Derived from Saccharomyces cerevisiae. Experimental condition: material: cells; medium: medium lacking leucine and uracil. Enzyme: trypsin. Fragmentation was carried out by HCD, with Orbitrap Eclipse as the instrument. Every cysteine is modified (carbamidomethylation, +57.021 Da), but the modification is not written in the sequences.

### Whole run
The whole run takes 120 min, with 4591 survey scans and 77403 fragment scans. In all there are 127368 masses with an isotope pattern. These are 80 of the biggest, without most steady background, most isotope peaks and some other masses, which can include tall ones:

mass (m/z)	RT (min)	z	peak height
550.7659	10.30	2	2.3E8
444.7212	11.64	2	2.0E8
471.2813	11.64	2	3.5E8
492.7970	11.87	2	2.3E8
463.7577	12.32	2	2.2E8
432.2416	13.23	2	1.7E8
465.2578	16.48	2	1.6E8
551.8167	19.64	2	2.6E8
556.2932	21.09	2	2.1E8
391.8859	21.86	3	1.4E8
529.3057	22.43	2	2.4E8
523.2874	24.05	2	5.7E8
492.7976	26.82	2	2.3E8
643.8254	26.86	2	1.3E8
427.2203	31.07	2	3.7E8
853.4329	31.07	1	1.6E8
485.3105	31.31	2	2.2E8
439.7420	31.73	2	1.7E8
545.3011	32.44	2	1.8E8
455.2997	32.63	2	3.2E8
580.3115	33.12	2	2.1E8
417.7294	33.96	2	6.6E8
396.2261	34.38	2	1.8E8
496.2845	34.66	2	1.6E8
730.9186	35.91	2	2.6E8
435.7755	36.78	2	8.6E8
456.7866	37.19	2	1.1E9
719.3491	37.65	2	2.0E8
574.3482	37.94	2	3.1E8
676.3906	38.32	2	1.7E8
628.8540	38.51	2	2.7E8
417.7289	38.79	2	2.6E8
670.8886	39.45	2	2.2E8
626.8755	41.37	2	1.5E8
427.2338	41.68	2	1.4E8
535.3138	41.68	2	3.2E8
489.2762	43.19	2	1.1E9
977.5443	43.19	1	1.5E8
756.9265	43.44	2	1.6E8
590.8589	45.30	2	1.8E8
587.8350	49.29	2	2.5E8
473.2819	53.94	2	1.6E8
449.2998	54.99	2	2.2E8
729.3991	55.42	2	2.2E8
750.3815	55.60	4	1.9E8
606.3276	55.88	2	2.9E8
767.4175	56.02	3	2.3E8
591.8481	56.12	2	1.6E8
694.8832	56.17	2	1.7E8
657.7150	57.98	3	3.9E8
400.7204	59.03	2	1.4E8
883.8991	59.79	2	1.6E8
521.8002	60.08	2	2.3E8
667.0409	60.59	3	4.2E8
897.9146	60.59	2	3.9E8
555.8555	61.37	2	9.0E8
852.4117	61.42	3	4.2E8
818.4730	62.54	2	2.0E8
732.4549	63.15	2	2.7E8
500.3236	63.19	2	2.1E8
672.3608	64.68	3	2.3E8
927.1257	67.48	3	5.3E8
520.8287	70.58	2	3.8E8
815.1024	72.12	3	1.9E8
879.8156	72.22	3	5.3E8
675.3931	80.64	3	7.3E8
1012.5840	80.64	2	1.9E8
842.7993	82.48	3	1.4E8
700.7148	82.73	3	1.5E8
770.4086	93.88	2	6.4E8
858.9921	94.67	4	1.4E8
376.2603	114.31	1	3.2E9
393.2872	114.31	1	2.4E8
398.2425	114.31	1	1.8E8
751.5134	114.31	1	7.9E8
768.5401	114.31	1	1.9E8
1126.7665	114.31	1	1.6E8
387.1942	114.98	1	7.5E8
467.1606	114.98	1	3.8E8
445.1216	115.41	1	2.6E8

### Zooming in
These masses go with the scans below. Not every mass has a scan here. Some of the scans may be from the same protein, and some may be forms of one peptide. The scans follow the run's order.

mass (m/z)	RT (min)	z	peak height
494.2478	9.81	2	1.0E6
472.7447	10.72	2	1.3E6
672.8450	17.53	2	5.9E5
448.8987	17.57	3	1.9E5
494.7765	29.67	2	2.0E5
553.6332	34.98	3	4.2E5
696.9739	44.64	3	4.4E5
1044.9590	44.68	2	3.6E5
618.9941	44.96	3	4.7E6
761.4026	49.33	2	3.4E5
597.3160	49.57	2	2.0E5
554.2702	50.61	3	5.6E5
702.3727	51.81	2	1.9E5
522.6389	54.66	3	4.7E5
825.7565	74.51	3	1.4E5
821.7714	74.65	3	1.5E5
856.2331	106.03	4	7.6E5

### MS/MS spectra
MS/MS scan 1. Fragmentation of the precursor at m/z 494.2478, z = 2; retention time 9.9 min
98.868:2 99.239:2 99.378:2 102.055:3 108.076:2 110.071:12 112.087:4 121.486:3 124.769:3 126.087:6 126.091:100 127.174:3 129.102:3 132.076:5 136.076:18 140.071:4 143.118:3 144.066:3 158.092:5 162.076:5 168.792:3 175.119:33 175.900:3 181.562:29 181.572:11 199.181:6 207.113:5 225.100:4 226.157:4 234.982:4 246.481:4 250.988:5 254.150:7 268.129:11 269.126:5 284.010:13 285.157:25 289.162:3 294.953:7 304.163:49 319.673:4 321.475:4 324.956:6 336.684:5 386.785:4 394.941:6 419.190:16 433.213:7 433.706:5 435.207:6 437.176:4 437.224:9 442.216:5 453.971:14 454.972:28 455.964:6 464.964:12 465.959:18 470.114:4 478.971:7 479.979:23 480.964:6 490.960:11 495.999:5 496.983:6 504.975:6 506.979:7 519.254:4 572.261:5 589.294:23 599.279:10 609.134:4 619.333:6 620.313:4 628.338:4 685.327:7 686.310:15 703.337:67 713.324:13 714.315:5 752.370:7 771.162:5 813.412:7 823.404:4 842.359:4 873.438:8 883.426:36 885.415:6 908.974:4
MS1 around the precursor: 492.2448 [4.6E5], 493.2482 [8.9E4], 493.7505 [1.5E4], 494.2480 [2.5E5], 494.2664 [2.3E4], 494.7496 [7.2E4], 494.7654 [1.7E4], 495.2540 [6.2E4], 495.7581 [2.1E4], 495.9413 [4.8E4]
Plausible peptides:
* NK(ac)NK(ac)DER (0.90)
From: Protein BCP1 (BCP1, Q06338)
Identified fragments:
mz,ion
102.055,imm E
112.087,imm R-NH3
126.091,imm K(ac)-NH3
143.118,imm K(ac)
158.092,y1-NH3
175.119,y1
268.129,b2-NH3
285.157,b2
304.163,y2
419.190,y3
437.224,y6²⁺
572.261,y4-NH3
589.294,y4
685.327,y5-H2O
686.310,y5-NH3
703.337,y5
873.438,y6

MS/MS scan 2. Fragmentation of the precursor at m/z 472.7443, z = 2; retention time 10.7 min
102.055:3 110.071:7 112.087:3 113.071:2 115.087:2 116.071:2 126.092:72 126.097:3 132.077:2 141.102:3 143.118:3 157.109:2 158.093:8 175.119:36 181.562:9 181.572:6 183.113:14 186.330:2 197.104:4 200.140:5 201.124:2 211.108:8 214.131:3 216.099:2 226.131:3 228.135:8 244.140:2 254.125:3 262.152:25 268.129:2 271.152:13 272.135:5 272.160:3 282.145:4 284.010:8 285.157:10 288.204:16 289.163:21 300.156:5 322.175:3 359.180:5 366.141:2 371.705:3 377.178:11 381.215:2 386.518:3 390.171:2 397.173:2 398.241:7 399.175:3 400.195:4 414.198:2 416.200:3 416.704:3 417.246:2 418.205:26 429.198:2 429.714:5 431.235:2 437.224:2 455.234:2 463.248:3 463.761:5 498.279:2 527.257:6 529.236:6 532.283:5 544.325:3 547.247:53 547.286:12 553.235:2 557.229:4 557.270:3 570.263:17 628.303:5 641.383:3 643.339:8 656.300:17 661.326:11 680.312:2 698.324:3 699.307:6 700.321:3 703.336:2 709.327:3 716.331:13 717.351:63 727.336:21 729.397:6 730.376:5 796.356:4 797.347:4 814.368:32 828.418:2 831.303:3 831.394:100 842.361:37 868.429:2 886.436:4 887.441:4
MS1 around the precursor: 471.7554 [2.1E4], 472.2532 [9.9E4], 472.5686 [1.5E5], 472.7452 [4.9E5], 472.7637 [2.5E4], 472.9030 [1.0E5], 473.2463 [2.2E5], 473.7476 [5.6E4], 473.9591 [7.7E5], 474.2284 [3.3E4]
Plausible peptides:
* INK(ac)EENR (0.99)
From: tRNA (guanine-N(7)-)-methyltransferase (TRM8, Q12009)
Identified fragments:
mz,ion
102.055,imm E
112.087,imm R-NH3
126.092,imm K(ac)-NH3
143.118,imm K(ac)
157.109,y1-H2O
158.093,y1-NH3
175.119,y1
200.140,a2
211.108,b2-NH3
228.135,b2
271.152,y2-H2O
272.135,y2-NH3
272.160,internal K(ac)E-CO
282.145,internal K(ac)E-H2O
285.157,internal NK(ac)
289.163,y2
300.156,internal K(ac)E
359.180,y5²⁺
377.178,b6-NH3²⁺
381.215,b3-NH3
398.241,b3
400.195,y3-H2O
414.198,internal NK(ac)E
416.200,y6²⁺
416.704,y6²⁺+i
418.205,y3
429.198,internal K(ac)EE
529.236,y4-H2O
547.247,y4
700.321,y5-NH3
717.351,y5
814.368,y6-NH3
831.394,y6

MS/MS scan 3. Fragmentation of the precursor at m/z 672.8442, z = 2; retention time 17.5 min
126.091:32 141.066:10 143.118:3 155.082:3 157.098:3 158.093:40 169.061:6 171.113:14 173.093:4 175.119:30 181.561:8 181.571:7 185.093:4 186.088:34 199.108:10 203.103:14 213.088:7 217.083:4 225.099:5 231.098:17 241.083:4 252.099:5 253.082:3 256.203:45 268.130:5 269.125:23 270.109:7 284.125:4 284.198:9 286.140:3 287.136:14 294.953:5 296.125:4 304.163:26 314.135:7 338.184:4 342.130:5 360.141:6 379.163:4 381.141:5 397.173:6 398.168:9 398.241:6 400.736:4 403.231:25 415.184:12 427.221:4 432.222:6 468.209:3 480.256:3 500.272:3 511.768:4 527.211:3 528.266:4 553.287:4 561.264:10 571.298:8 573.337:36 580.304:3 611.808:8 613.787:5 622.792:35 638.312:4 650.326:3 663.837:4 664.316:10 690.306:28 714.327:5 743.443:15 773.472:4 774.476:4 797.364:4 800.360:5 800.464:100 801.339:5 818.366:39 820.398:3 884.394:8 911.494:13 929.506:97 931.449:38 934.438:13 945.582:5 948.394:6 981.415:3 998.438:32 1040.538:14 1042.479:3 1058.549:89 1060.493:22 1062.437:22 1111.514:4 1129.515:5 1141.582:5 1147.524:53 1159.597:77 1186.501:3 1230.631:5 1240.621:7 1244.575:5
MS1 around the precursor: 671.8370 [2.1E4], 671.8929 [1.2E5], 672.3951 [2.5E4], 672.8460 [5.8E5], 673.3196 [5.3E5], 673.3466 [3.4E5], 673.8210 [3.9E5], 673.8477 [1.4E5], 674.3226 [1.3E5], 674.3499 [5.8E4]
Plausible peptides:
* NATEEGK(ac)K(ac)VER (0.90)
From: tRNA (guanine-N(7)-)-methyltransferase (TRM8, Q12009)
Identified fragments:
mz,ion
126.091,imm K(ac)-NH3
143.118,imm K(ac)
155.082,internal AT-H2O
158.093,a2
169.061,b2-NH3
173.093,internal AT
175.119,y1
186.088,b2
203.103,internal TE-CO
213.088,internal TE-H2O
231.098,internal TE
269.125,b3-H2O
270.109,b3-NH3
287.136,b3
304.163,y2
342.130,internal TEE-H2O
360.141,internal TEE
398.168,b4-H2O
398.241,internal GK(ac)K(ac)
400.736,y6²⁺
403.231,y3
527.211,b5-H2O
571.298,y9-H2O²⁺
573.337,y4
580.304,y9²⁺
663.837,parent-H2O²⁺
743.443,y5
800.464,y6
911.494,y7-H2O
929.506,y7
1040.538,y8-H2O
1058.549,y8
1141.582,y9-H2O
1159.597,y9
1230.631,y10

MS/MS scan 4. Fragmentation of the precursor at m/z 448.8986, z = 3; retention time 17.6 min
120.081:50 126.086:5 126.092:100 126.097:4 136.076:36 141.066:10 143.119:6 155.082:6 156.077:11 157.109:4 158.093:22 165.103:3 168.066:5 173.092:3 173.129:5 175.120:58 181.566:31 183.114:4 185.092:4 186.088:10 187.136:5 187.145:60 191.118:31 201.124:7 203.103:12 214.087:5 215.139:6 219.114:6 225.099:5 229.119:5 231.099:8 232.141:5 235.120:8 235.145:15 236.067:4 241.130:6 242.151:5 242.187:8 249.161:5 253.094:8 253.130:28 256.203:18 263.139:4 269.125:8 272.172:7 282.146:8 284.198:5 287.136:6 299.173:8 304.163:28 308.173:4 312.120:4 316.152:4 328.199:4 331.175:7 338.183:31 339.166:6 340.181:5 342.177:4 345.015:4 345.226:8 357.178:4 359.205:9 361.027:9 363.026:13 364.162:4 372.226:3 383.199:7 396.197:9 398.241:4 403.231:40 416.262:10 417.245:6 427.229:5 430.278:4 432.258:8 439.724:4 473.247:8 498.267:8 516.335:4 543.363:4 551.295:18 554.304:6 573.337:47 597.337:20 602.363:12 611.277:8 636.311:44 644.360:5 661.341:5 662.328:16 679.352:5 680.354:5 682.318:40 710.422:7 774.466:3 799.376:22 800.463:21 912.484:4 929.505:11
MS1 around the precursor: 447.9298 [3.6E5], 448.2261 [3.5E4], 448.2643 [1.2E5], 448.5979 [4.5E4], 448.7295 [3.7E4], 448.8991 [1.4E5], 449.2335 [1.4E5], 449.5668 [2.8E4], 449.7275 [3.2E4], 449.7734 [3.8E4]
Same neutral mass as scan 3, in a different charge state and at about the same time. Recurring here: that scan's b2, b3, y1, y2, y3, y4, y6 and y7.
Plausible peptides:
* NATEEGK(ac)K(ac)VER (0.90)
From: tRNA (guanine-N(7)-)-methyltransferase (TRM8, Q12009)
Identified fragments:
mz,ion
126.092,imm K(ac)-NH3
143.119,imm K(ac)
157.109,y1-H2O
158.093,a2
175.120,y1
186.088,b2
269.125,b3-H2O
287.136,b3
304.163,y2
339.166,internal EGK(ac)-H2O
357.178,internal EGK(ac)
372.226,y5²⁺
398.241,internal GK(ac)K(ac)
403.231,y3
573.337,y4
800.463,y6
912.484,y7-NH3
929.505,y7

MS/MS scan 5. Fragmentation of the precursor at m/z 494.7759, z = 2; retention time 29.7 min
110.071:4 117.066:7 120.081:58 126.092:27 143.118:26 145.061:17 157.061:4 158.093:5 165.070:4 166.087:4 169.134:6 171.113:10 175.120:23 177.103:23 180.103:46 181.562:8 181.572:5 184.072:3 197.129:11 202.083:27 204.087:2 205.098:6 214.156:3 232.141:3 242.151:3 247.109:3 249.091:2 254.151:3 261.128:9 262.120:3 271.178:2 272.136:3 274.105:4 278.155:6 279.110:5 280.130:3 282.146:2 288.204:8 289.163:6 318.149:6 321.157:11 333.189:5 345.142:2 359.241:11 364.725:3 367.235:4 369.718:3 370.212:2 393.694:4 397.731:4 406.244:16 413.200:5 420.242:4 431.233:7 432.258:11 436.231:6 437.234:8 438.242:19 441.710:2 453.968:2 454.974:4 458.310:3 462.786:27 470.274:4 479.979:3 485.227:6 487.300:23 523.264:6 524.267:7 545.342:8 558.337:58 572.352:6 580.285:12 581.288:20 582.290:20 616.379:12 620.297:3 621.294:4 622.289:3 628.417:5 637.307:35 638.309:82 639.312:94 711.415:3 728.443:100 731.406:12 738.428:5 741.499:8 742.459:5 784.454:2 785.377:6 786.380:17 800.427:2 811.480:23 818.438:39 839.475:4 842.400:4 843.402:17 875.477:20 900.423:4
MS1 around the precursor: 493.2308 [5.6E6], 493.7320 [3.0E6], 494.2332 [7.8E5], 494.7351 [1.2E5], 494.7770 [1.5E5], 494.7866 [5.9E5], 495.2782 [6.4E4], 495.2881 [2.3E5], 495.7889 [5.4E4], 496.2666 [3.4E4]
Plausible peptides:
* AVSDALVTGR (0.90)
From: Putative 2-hydroxyacid dehydrogenase YGL185C (YGL185C, P53100)
Identified fragments:
mz,ion
143.118,a2
158.093,y1-NH3
171.113,b2
175.120,y1
232.141,y2
333.189,y3
432.258,y4
545.342,y5
616.379,y6
731.406,y7
800.427,y8-H2O
818.438,y8

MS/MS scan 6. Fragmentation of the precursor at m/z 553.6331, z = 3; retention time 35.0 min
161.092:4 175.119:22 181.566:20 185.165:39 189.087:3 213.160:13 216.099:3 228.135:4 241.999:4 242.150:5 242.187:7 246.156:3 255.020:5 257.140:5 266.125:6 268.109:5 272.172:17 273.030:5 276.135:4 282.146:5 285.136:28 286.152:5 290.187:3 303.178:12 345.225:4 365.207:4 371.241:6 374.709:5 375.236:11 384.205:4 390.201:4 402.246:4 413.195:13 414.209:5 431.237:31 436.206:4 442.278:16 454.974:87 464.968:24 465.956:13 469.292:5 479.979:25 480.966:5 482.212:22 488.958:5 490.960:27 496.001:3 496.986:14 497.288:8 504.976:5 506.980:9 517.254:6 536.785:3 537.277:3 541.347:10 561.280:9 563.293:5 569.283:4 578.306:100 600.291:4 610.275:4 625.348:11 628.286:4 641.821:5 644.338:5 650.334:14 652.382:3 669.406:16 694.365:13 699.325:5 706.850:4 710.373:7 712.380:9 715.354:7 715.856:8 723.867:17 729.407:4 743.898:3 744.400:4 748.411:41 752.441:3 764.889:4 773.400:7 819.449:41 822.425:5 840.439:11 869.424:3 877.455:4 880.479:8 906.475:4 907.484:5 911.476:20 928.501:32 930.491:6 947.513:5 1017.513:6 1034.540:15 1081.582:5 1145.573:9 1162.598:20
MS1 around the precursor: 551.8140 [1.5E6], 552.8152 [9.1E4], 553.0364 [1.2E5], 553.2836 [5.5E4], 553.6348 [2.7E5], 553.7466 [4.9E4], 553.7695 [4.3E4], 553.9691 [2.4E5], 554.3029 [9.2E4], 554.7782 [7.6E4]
Plausible peptides:
* LVFHQSQAK(ac)FQQR (0.99)
From: Low affinity vacuolar monovalent cation/H(+) antiporter (VNX1, P42839)
Identified fragments:
mz,ion
175.119,y1
185.165,a2
213.160,b2
216.099,internal QS
242.150,internal AK(ac)
257.140,internal FH-CO
266.125,internal HQ
276.135,internal FQ
285.136,internal FH
286.152,y2-NH3
303.178,y2
374.709,y5²⁺
384.205,internal VFH
413.195,internal FHQ
414.209,y3-NH3
431.237,y3
469.292,a4
497.288,b4
561.280,y4-NH3
578.306,y4
625.348,b5
641.821,y10-NH3²⁺
650.334,y10²⁺
694.365,b6-H2O
712.380,b6
715.354,y11-NH3²⁺
715.856,y11-NH3²⁺+i
723.867,y11²⁺
748.411,y5
764.889,y12-NH3²⁺
773.400,y12²⁺
819.449,y6
822.425,b7-H2O
840.439,b7
911.476,b8
947.513,y7
1017.513,y8-NH3
1034.540,y8
1081.582,b9
1145.573,y9-NH3
1162.598,y9

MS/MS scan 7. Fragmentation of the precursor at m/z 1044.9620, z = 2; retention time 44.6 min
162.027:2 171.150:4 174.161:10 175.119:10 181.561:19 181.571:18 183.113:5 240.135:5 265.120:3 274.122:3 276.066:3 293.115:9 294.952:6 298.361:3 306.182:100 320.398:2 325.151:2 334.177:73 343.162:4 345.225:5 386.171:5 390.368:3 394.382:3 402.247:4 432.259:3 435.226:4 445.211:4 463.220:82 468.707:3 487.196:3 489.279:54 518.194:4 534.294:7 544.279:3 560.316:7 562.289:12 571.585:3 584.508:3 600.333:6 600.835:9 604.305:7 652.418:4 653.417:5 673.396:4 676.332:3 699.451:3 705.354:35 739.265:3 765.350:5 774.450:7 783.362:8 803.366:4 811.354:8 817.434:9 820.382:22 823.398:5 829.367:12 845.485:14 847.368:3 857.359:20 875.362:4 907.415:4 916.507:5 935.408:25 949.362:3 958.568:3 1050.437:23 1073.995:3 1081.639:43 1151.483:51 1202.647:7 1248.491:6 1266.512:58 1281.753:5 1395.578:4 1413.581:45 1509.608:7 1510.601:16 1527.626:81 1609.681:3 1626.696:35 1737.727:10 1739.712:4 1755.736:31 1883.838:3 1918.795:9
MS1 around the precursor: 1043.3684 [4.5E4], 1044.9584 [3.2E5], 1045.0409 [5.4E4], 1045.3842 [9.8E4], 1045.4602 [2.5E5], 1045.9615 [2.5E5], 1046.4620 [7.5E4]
Plausible peptides:
* K(ac)YEVNFDTDDDTDSGK(ac)R (0.90)
From: Protein BCP1 (BCP1, Q06338)
Identified fragments:
mz,ion
175.119,y1
265.120,internal YE-CO
293.115,internal YE
306.182,a2
325.151,internal EVN-H2O
334.177,b2
343.162,internal EVN
345.225,y2
402.247,y3
435.226,a3
445.211,b3-H2O
463.220,b3
489.279,y4
534.294,a4
544.279,b4-H2O
562.289,b4
604.305,y5
676.332,b5
705.354,y6
820.382,y7
823.398,b6
935.408,y8
1050.437,y9
1151.483,y10
1248.491,y11-H2O
1266.512,y11
1395.578,y12-H2O
1413.581,y12
1509.608,y13-H2O
1510.601,y13-NH3
1527.626,y13
1626.696,y14
1737.727,y15-H2O
1755.736,y15
1918.795,y16

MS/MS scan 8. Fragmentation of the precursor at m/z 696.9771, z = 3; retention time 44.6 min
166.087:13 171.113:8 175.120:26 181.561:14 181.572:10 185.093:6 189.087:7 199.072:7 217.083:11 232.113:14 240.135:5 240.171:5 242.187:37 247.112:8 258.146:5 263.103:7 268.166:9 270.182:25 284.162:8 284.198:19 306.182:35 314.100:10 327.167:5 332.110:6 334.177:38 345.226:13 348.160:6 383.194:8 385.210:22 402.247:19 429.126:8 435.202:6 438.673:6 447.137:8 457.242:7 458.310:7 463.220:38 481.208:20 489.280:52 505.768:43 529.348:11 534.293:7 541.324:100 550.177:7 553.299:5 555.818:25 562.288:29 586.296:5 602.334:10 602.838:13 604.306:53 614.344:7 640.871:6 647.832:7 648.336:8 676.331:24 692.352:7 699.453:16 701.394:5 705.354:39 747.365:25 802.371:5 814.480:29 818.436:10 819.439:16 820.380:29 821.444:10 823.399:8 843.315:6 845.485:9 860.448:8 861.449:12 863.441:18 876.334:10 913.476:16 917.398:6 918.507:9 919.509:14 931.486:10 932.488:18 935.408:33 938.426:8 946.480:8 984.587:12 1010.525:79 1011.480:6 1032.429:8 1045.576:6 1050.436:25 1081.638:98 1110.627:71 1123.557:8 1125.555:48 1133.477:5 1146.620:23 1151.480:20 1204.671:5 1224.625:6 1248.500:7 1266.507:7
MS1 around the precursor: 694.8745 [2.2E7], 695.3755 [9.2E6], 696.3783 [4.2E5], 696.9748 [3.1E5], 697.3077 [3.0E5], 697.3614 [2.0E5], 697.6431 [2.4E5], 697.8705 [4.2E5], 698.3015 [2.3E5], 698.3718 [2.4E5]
Same neutral mass as scan 7, in a different charge state and at about the same time. The peaks in common include scan 7's y4, y5, y6, y7, y8, y9, y10 and y11.
Plausible peptides:
* K(ac)YEVNFDTDDDTDSGK(ac)R (0.90)
From: Protein BCP1 (BCP1, Q06338)
Identified fragments:
mz,ion
175.120,y1
232.113,b3²⁺
306.182,a2
314.100,internal DTD-H2O
332.110,internal DTD
334.177,b2
345.226,y2
402.247,y3
447.137,internal DTDD
463.220,b3
489.280,y4
534.293,a4
562.288,b4
586.296,y5-H2O
604.306,y5
648.336,a5
676.331,b5
705.354,y6
802.371,y7-H2O
820.380,y7
823.399,b6
917.398,y8-H2O
935.408,y8
938.426,b7
1032.429,y9-H2O
1050.436,y9
1133.477,y10-H2O
1151.480,y10
1248.500,y11-H2O
1266.507,y11

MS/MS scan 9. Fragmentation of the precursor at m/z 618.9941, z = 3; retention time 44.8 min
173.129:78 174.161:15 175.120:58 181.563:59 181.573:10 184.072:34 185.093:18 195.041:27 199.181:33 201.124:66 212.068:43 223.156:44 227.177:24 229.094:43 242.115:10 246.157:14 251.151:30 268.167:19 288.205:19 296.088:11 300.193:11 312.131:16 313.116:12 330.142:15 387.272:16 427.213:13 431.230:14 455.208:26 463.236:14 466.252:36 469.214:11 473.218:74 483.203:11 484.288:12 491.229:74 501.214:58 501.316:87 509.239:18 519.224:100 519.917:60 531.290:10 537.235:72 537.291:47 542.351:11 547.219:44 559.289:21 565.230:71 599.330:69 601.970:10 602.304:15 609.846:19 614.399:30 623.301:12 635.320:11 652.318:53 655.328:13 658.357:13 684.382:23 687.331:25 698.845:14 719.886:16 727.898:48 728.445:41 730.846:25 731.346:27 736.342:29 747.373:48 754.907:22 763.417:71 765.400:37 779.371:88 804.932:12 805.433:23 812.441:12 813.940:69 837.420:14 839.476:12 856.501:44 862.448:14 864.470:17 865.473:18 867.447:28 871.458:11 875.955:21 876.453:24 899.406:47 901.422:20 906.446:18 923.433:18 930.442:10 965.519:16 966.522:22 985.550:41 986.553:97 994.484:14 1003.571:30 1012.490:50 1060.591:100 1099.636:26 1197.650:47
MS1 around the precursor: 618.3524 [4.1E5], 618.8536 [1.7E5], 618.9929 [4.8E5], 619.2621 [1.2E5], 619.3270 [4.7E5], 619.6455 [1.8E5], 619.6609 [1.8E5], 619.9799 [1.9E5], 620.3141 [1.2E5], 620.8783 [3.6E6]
Plausible peptides:
* NNTASK(ac)HGFQNINVLR (0.99)
From: tRNA (guanine-N(7)-)-methyltransferase (TRM8, Q12009)
Identified fragments:
mz,ion
175.120,y1
212.068,b2-NH3
229.094,b2
288.205,y2
312.131,b3-H2O
313.116,b3-NH3
330.142,b3
387.272,y3
484.288,y4-NH3
491.229,b9-H2O²⁺
501.316,y4
599.330,y10²⁺
614.399,y5
684.382,y11²⁺
727.898,y12²⁺
728.445,y6
754.907,y13-NH3²⁺
763.417,y13²⁺
804.932,y14-H2O²⁺
805.433,y14-NH3²⁺
813.940,y14²⁺
839.476,y7-NH3
856.501,y7
862.448,y15-NH3²⁺
986.553,y8-NH3
1003.571,y8
1060.591,y9
1197.650,y10

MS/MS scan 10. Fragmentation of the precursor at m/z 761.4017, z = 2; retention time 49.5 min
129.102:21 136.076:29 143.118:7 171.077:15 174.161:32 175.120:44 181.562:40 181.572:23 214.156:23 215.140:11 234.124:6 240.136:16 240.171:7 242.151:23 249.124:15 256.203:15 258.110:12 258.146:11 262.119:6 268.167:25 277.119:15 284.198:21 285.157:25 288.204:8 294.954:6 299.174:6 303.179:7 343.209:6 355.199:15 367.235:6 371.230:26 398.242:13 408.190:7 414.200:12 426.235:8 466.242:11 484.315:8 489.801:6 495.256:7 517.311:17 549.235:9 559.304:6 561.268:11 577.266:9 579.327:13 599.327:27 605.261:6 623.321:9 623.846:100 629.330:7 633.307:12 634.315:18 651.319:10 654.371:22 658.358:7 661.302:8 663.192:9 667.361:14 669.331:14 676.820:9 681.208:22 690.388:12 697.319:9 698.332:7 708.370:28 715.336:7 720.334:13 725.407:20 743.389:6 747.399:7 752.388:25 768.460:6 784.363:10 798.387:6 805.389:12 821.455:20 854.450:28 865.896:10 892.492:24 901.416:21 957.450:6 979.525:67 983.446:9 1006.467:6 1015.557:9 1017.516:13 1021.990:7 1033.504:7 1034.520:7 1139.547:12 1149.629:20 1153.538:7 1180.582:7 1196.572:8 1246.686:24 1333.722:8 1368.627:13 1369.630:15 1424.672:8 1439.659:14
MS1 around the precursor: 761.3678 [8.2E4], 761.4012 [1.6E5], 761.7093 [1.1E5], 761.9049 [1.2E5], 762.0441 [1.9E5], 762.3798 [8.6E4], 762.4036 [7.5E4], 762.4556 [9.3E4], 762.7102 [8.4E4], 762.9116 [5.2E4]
Plausible peptides:
* STSPK(ac)SAIELYQR (0.99)
From: Glycolytic genes transcriptional activator GCR2 (GCR2, Q01722)
Identified fragments:
mz,ion
136.076,imm Y
143.118,imm K(ac)
171.077,b2-H2O
175.120,y1
258.110,b3-H2O
303.179,y2
355.199,internal SPK(ac)
426.235,internal PK(ac)SA
466.242,y3
579.327,y4
623.846,y10²⁺
658.358,y11-H2O²⁺
667.361,y11²⁺
708.370,y5
821.455,y6
892.492,y7
979.525,y8
1149.629,y9
1246.686,y10
1333.722,y11

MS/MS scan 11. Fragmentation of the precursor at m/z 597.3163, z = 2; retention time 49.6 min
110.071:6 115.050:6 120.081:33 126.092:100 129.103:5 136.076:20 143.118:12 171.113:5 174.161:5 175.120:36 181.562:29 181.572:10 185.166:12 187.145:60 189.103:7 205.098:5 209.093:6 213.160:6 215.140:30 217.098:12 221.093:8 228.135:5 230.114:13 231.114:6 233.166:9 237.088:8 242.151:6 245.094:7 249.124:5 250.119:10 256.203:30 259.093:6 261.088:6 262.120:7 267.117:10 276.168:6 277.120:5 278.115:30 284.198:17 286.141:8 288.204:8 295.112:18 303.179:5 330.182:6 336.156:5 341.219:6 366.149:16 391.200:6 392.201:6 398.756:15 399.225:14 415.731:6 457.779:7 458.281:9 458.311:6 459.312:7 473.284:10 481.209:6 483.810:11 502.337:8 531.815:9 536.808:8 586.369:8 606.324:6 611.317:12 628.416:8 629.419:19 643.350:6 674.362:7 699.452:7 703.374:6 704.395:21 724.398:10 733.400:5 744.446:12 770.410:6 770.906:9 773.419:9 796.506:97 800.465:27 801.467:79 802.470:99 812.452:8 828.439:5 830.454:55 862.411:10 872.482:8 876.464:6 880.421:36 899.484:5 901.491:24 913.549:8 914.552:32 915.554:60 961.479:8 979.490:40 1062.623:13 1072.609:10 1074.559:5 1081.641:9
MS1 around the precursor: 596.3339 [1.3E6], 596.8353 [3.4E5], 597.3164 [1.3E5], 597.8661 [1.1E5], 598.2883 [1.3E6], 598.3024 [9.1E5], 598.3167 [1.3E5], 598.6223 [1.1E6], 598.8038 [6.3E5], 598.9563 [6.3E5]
Plausible peptides: unidentified

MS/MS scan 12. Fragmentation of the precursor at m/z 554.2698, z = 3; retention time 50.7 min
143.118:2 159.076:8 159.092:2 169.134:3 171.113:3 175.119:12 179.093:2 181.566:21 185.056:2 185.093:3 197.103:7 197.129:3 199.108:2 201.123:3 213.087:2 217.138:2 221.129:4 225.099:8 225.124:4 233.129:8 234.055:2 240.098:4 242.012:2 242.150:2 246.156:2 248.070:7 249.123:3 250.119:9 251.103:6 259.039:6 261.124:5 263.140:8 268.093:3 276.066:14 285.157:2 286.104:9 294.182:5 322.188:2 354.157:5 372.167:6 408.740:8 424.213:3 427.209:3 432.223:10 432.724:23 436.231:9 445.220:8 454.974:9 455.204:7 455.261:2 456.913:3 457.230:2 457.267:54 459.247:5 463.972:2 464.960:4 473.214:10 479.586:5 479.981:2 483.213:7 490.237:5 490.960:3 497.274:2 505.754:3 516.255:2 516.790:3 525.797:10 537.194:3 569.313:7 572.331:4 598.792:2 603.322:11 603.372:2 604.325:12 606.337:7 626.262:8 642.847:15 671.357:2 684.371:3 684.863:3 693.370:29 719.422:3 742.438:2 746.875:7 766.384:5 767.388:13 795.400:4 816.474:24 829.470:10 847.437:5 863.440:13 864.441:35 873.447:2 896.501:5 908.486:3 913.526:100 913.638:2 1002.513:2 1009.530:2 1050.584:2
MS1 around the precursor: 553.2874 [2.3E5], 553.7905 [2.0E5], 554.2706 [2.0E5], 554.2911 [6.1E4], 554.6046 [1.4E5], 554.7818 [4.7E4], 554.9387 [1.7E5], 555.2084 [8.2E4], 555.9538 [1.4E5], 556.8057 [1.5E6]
Plausible peptides:
* DCTFSHPPLK(ac)FNR (0.99)
From: Low affinity vacuolar monovalent cation/H(+) antiporter (VNX1, P42839)
Identified fragments:
mz,ion
143.118,imm K(ac)
175.119,y1
197.103,internal SH-CO
221.129,internal TF-CO
225.099,internal SH
248.070,a2
249.123,internal TF
276.066,b2
354.157,internal FSH-H2O
372.167,internal FSH
408.740,y6²⁺
432.223,internal K(ac)FN
436.231,y3
457.267,y7²⁺
473.214,internal TFSH
525.797,y8²⁺
569.313,y9²⁺
606.337,y4
642.847,y10²⁺
684.371,y11-H2O²⁺
684.863,y11-NH3²⁺
693.370,y11²⁺
719.422,y5
816.474,y6
896.501,y7-NH3
913.526,y7
1050.584,y8

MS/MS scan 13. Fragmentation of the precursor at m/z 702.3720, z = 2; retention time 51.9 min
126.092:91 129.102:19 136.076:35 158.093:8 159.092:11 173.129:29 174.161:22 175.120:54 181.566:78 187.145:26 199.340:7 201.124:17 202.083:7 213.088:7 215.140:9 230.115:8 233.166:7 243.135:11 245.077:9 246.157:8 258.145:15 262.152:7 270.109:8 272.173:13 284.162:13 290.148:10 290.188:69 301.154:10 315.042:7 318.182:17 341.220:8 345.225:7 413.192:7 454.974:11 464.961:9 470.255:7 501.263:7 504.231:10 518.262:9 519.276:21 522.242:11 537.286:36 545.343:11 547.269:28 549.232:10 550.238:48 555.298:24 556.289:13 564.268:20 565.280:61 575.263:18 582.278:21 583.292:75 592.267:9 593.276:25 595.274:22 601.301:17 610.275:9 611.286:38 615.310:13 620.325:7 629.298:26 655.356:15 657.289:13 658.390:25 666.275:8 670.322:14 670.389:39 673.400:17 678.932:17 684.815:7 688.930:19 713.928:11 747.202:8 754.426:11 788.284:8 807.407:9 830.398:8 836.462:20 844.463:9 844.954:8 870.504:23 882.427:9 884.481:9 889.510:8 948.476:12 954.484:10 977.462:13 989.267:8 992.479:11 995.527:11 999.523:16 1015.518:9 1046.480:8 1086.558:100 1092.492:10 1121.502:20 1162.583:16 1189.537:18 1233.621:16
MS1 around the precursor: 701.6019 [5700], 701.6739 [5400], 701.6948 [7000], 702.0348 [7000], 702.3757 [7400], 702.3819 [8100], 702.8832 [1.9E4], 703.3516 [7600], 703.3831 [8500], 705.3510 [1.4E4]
Plausible peptides:
* K(ac)FSYYQK(ac)LSR (0.90)
From: Putative 2-hydroxyacid dehydrogenase YGL185C (YGL185C, P53100)
Identified fragments:
mz,ion
126.092,imm K(ac)-NH3
136.076,imm Y
158.093,y1-NH3
175.120,y1
262.152,y2
290.188,a2
301.154,b2-NH3
318.182,b2
545.343,y4
615.310,b9²⁺
673.400,y5
836.462,y6
999.523,y7
1086.558,y8
1233.621,y9

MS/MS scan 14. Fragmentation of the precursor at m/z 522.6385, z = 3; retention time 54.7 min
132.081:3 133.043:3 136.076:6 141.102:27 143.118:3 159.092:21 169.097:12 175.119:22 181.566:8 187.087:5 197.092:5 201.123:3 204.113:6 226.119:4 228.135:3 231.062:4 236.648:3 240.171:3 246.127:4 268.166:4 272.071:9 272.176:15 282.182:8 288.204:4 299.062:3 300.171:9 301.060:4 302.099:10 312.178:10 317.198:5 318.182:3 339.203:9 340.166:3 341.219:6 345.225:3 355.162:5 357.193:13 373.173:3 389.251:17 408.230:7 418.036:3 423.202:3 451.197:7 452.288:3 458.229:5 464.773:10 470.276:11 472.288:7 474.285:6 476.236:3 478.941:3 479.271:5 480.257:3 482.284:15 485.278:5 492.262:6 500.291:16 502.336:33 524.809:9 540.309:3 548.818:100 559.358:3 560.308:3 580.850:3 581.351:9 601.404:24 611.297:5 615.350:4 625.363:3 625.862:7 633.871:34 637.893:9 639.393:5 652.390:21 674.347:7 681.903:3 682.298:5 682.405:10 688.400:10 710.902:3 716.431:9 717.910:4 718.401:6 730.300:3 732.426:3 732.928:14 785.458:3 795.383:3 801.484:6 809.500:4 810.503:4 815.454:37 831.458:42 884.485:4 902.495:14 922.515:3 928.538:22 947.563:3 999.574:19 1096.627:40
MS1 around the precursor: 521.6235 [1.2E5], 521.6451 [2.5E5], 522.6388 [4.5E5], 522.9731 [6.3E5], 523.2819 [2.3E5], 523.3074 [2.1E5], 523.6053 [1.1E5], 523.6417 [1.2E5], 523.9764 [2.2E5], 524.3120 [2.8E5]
Plausible peptides:
* IWK(ac)PALYK(ac)K(ac)HR (0.90)
From: Low affinity vacuolar monovalent cation/H(+) antiporter (VNX1, P42839)
Identified fragments:
mz,ion
136.076,imm Y
141.102,internal PA-CO
143.118,imm K(ac)
159.092,imm W
169.097,internal PA
175.119,y1
240.171,internal K(ac)P-CO
268.166,internal K(ac)P
272.176,a2
282.182,internal PAL
300.171,b2
312.178,y2
318.182,y4-NH3²⁺
339.203,internal K(ac)PA
341.219,internal K(ac)K(ac)
357.193,internal WK(ac)
408.230,y5²⁺
452.288,internal K(ac)PAL
464.773,y6²⁺
470.276,b3
482.284,y3
500.291,y7²⁺
540.309,y8-NH3²⁺
548.818,y8²⁺
615.350,internal PALYK(ac)
625.363,y9-NH3²⁺
633.871,y9²⁺
652.390,y4
718.401,y10-NH3²⁺
785.458,internal PALYK(ac)K(ac)
815.454,y5
928.538,y6
999.574,y7
1096.627,y8

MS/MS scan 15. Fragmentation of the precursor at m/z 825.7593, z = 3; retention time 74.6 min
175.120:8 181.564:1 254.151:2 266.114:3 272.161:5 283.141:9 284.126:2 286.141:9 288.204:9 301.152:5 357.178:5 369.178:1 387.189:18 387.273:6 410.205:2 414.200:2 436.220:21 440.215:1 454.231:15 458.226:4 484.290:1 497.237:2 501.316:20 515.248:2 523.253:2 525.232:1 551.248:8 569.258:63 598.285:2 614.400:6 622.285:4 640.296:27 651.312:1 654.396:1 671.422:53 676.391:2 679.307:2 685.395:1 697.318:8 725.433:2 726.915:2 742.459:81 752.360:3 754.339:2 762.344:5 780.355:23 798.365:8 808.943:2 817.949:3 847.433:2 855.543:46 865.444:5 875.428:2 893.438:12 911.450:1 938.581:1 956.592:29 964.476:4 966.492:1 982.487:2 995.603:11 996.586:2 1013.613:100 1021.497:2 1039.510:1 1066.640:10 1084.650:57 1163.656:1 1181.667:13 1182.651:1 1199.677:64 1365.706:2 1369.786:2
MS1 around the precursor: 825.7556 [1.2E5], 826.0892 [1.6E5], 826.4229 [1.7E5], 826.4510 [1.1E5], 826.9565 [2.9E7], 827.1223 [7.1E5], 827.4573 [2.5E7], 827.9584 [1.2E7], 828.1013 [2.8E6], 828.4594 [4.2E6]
Plausible peptides: no peptide assigned

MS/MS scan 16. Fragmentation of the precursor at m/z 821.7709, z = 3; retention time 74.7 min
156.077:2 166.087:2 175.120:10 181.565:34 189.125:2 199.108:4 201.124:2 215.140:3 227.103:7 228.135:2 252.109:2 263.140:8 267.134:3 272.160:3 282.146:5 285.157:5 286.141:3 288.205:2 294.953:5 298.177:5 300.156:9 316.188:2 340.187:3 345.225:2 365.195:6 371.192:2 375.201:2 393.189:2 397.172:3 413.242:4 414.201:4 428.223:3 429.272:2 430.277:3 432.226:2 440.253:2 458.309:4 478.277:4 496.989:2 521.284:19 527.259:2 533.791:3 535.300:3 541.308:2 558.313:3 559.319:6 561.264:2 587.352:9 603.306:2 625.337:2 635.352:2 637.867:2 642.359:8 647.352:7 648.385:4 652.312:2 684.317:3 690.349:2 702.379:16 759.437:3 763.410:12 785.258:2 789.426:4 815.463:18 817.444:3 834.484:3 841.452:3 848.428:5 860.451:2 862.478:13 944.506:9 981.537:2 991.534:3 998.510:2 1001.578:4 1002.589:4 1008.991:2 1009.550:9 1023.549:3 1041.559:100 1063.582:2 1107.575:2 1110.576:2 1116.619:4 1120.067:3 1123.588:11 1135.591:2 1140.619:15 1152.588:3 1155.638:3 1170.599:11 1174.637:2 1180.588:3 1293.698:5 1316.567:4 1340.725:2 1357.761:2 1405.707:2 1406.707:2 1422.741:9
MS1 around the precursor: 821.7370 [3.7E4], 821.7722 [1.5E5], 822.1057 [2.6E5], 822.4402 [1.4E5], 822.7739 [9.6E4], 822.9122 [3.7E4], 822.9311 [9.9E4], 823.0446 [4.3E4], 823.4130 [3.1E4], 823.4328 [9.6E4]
Plausible peptides:
* INHLGLDVFNK(ac)EPEIDEK(ac)IR (0.90)
From: Putative 2-hydroxyacid dehydrogenase YGL185C (YGL185C, P53100)
Identified fragments:
mz,ion
175.120,y1
199.108,internal EP-CO
227.103,internal EP
228.135,b2
252.109,internal NH
272.160,internal K(ac)E-CO
282.146,internal K(ac)E-H2O
285.157,internal NK(ac)
286.141,internal GLD
288.205,y2
300.156,internal K(ac)E
340.187,internal PEI
365.195,b3
413.242,internal EK(ac)I
414.201,internal NK(ac)E
432.226,internal FNK(ac)
458.309,y3
478.277,b4
521.284,y8²⁺
535.300,b5
561.264,internal FNK(ac)E
587.352,y4
647.352,b11²⁺
648.385,b6
702.379,y5
763.410,b7
815.463,y6
834.484,a8
862.478,b8
944.506,y7
991.534,b9-H2O
1009.550,b9
1023.549,y8-H2O
1041.559,y8
1123.588,b10
1152.588,y9-H2O
1170.599,y9
1293.698,b11
1405.707,b12-NH3
1406.707,b12-NH3+i
1422.741,b12

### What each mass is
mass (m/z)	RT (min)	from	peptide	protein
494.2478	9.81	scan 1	NK(ac)NK(ac)DER	BCP1
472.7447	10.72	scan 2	INK(ac)EENR	TRM8
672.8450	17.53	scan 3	NATEEGK(ac)K(ac)VER	TRM8
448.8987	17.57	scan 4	NATEEGK(ac)K(ac)VER	TRM8
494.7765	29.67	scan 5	AVSDALVTGR	YGL185C
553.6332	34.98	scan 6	LVFHQSQAK(ac)FQQR	VNX1
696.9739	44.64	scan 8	K(ac)YEVNFDTDDDTDSGK(ac)R	BCP1
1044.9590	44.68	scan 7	K(ac)YEVNFDTDDDTDSGK(ac)R	BCP1
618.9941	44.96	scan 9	NNTASK(ac)HGFQNINVLR	TRM8
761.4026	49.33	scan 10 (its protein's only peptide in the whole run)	STSPK(ac)SAIELYQR	GCR2 (rests on one peptide)
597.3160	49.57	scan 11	unlabelled	-
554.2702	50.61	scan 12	DCTFSHPPLK(ac)FNR	VNX1
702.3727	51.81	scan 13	K(ac)FSYYQK(ac)LSR	YGL185C
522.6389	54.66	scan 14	IWK(ac)PALYK(ac)K(ac)HR	VNX1
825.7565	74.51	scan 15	unlabelled	-
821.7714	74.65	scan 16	INHLGLDVFNK(ac)EPEIDEK(ac)IR	YGL185C
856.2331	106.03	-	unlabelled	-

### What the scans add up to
- Scans 1, 7 and 8: 2 peptides of Protein BCP1 (BCP1, Q06338). These scans cover residues 198-221 of its 283 residues.
- Scans 2, 3, 4 and 9: 3 peptides of tRNA (guanine-N(7)-)-methyltransferase (TRM8, Q12009). These scans cover residues 19-25, 144-159 and 257-267 of its 286 residues.
- Scans 5, 13 and 16: 3 peptides of Putative 2-hydroxyacid dehydrogenase YGL185C (YGL185C, P53100). These scans cover residues 154-163 and 301-330 of its 379 residues.
- Scans 6, 12 and 14: 3 peptides of Low affinity vacuolar monovalent cation/H(+) antiporter (VNX1, P42839). These scans cover residues 205-215, 331-343 and 666-678 of its 908 residues.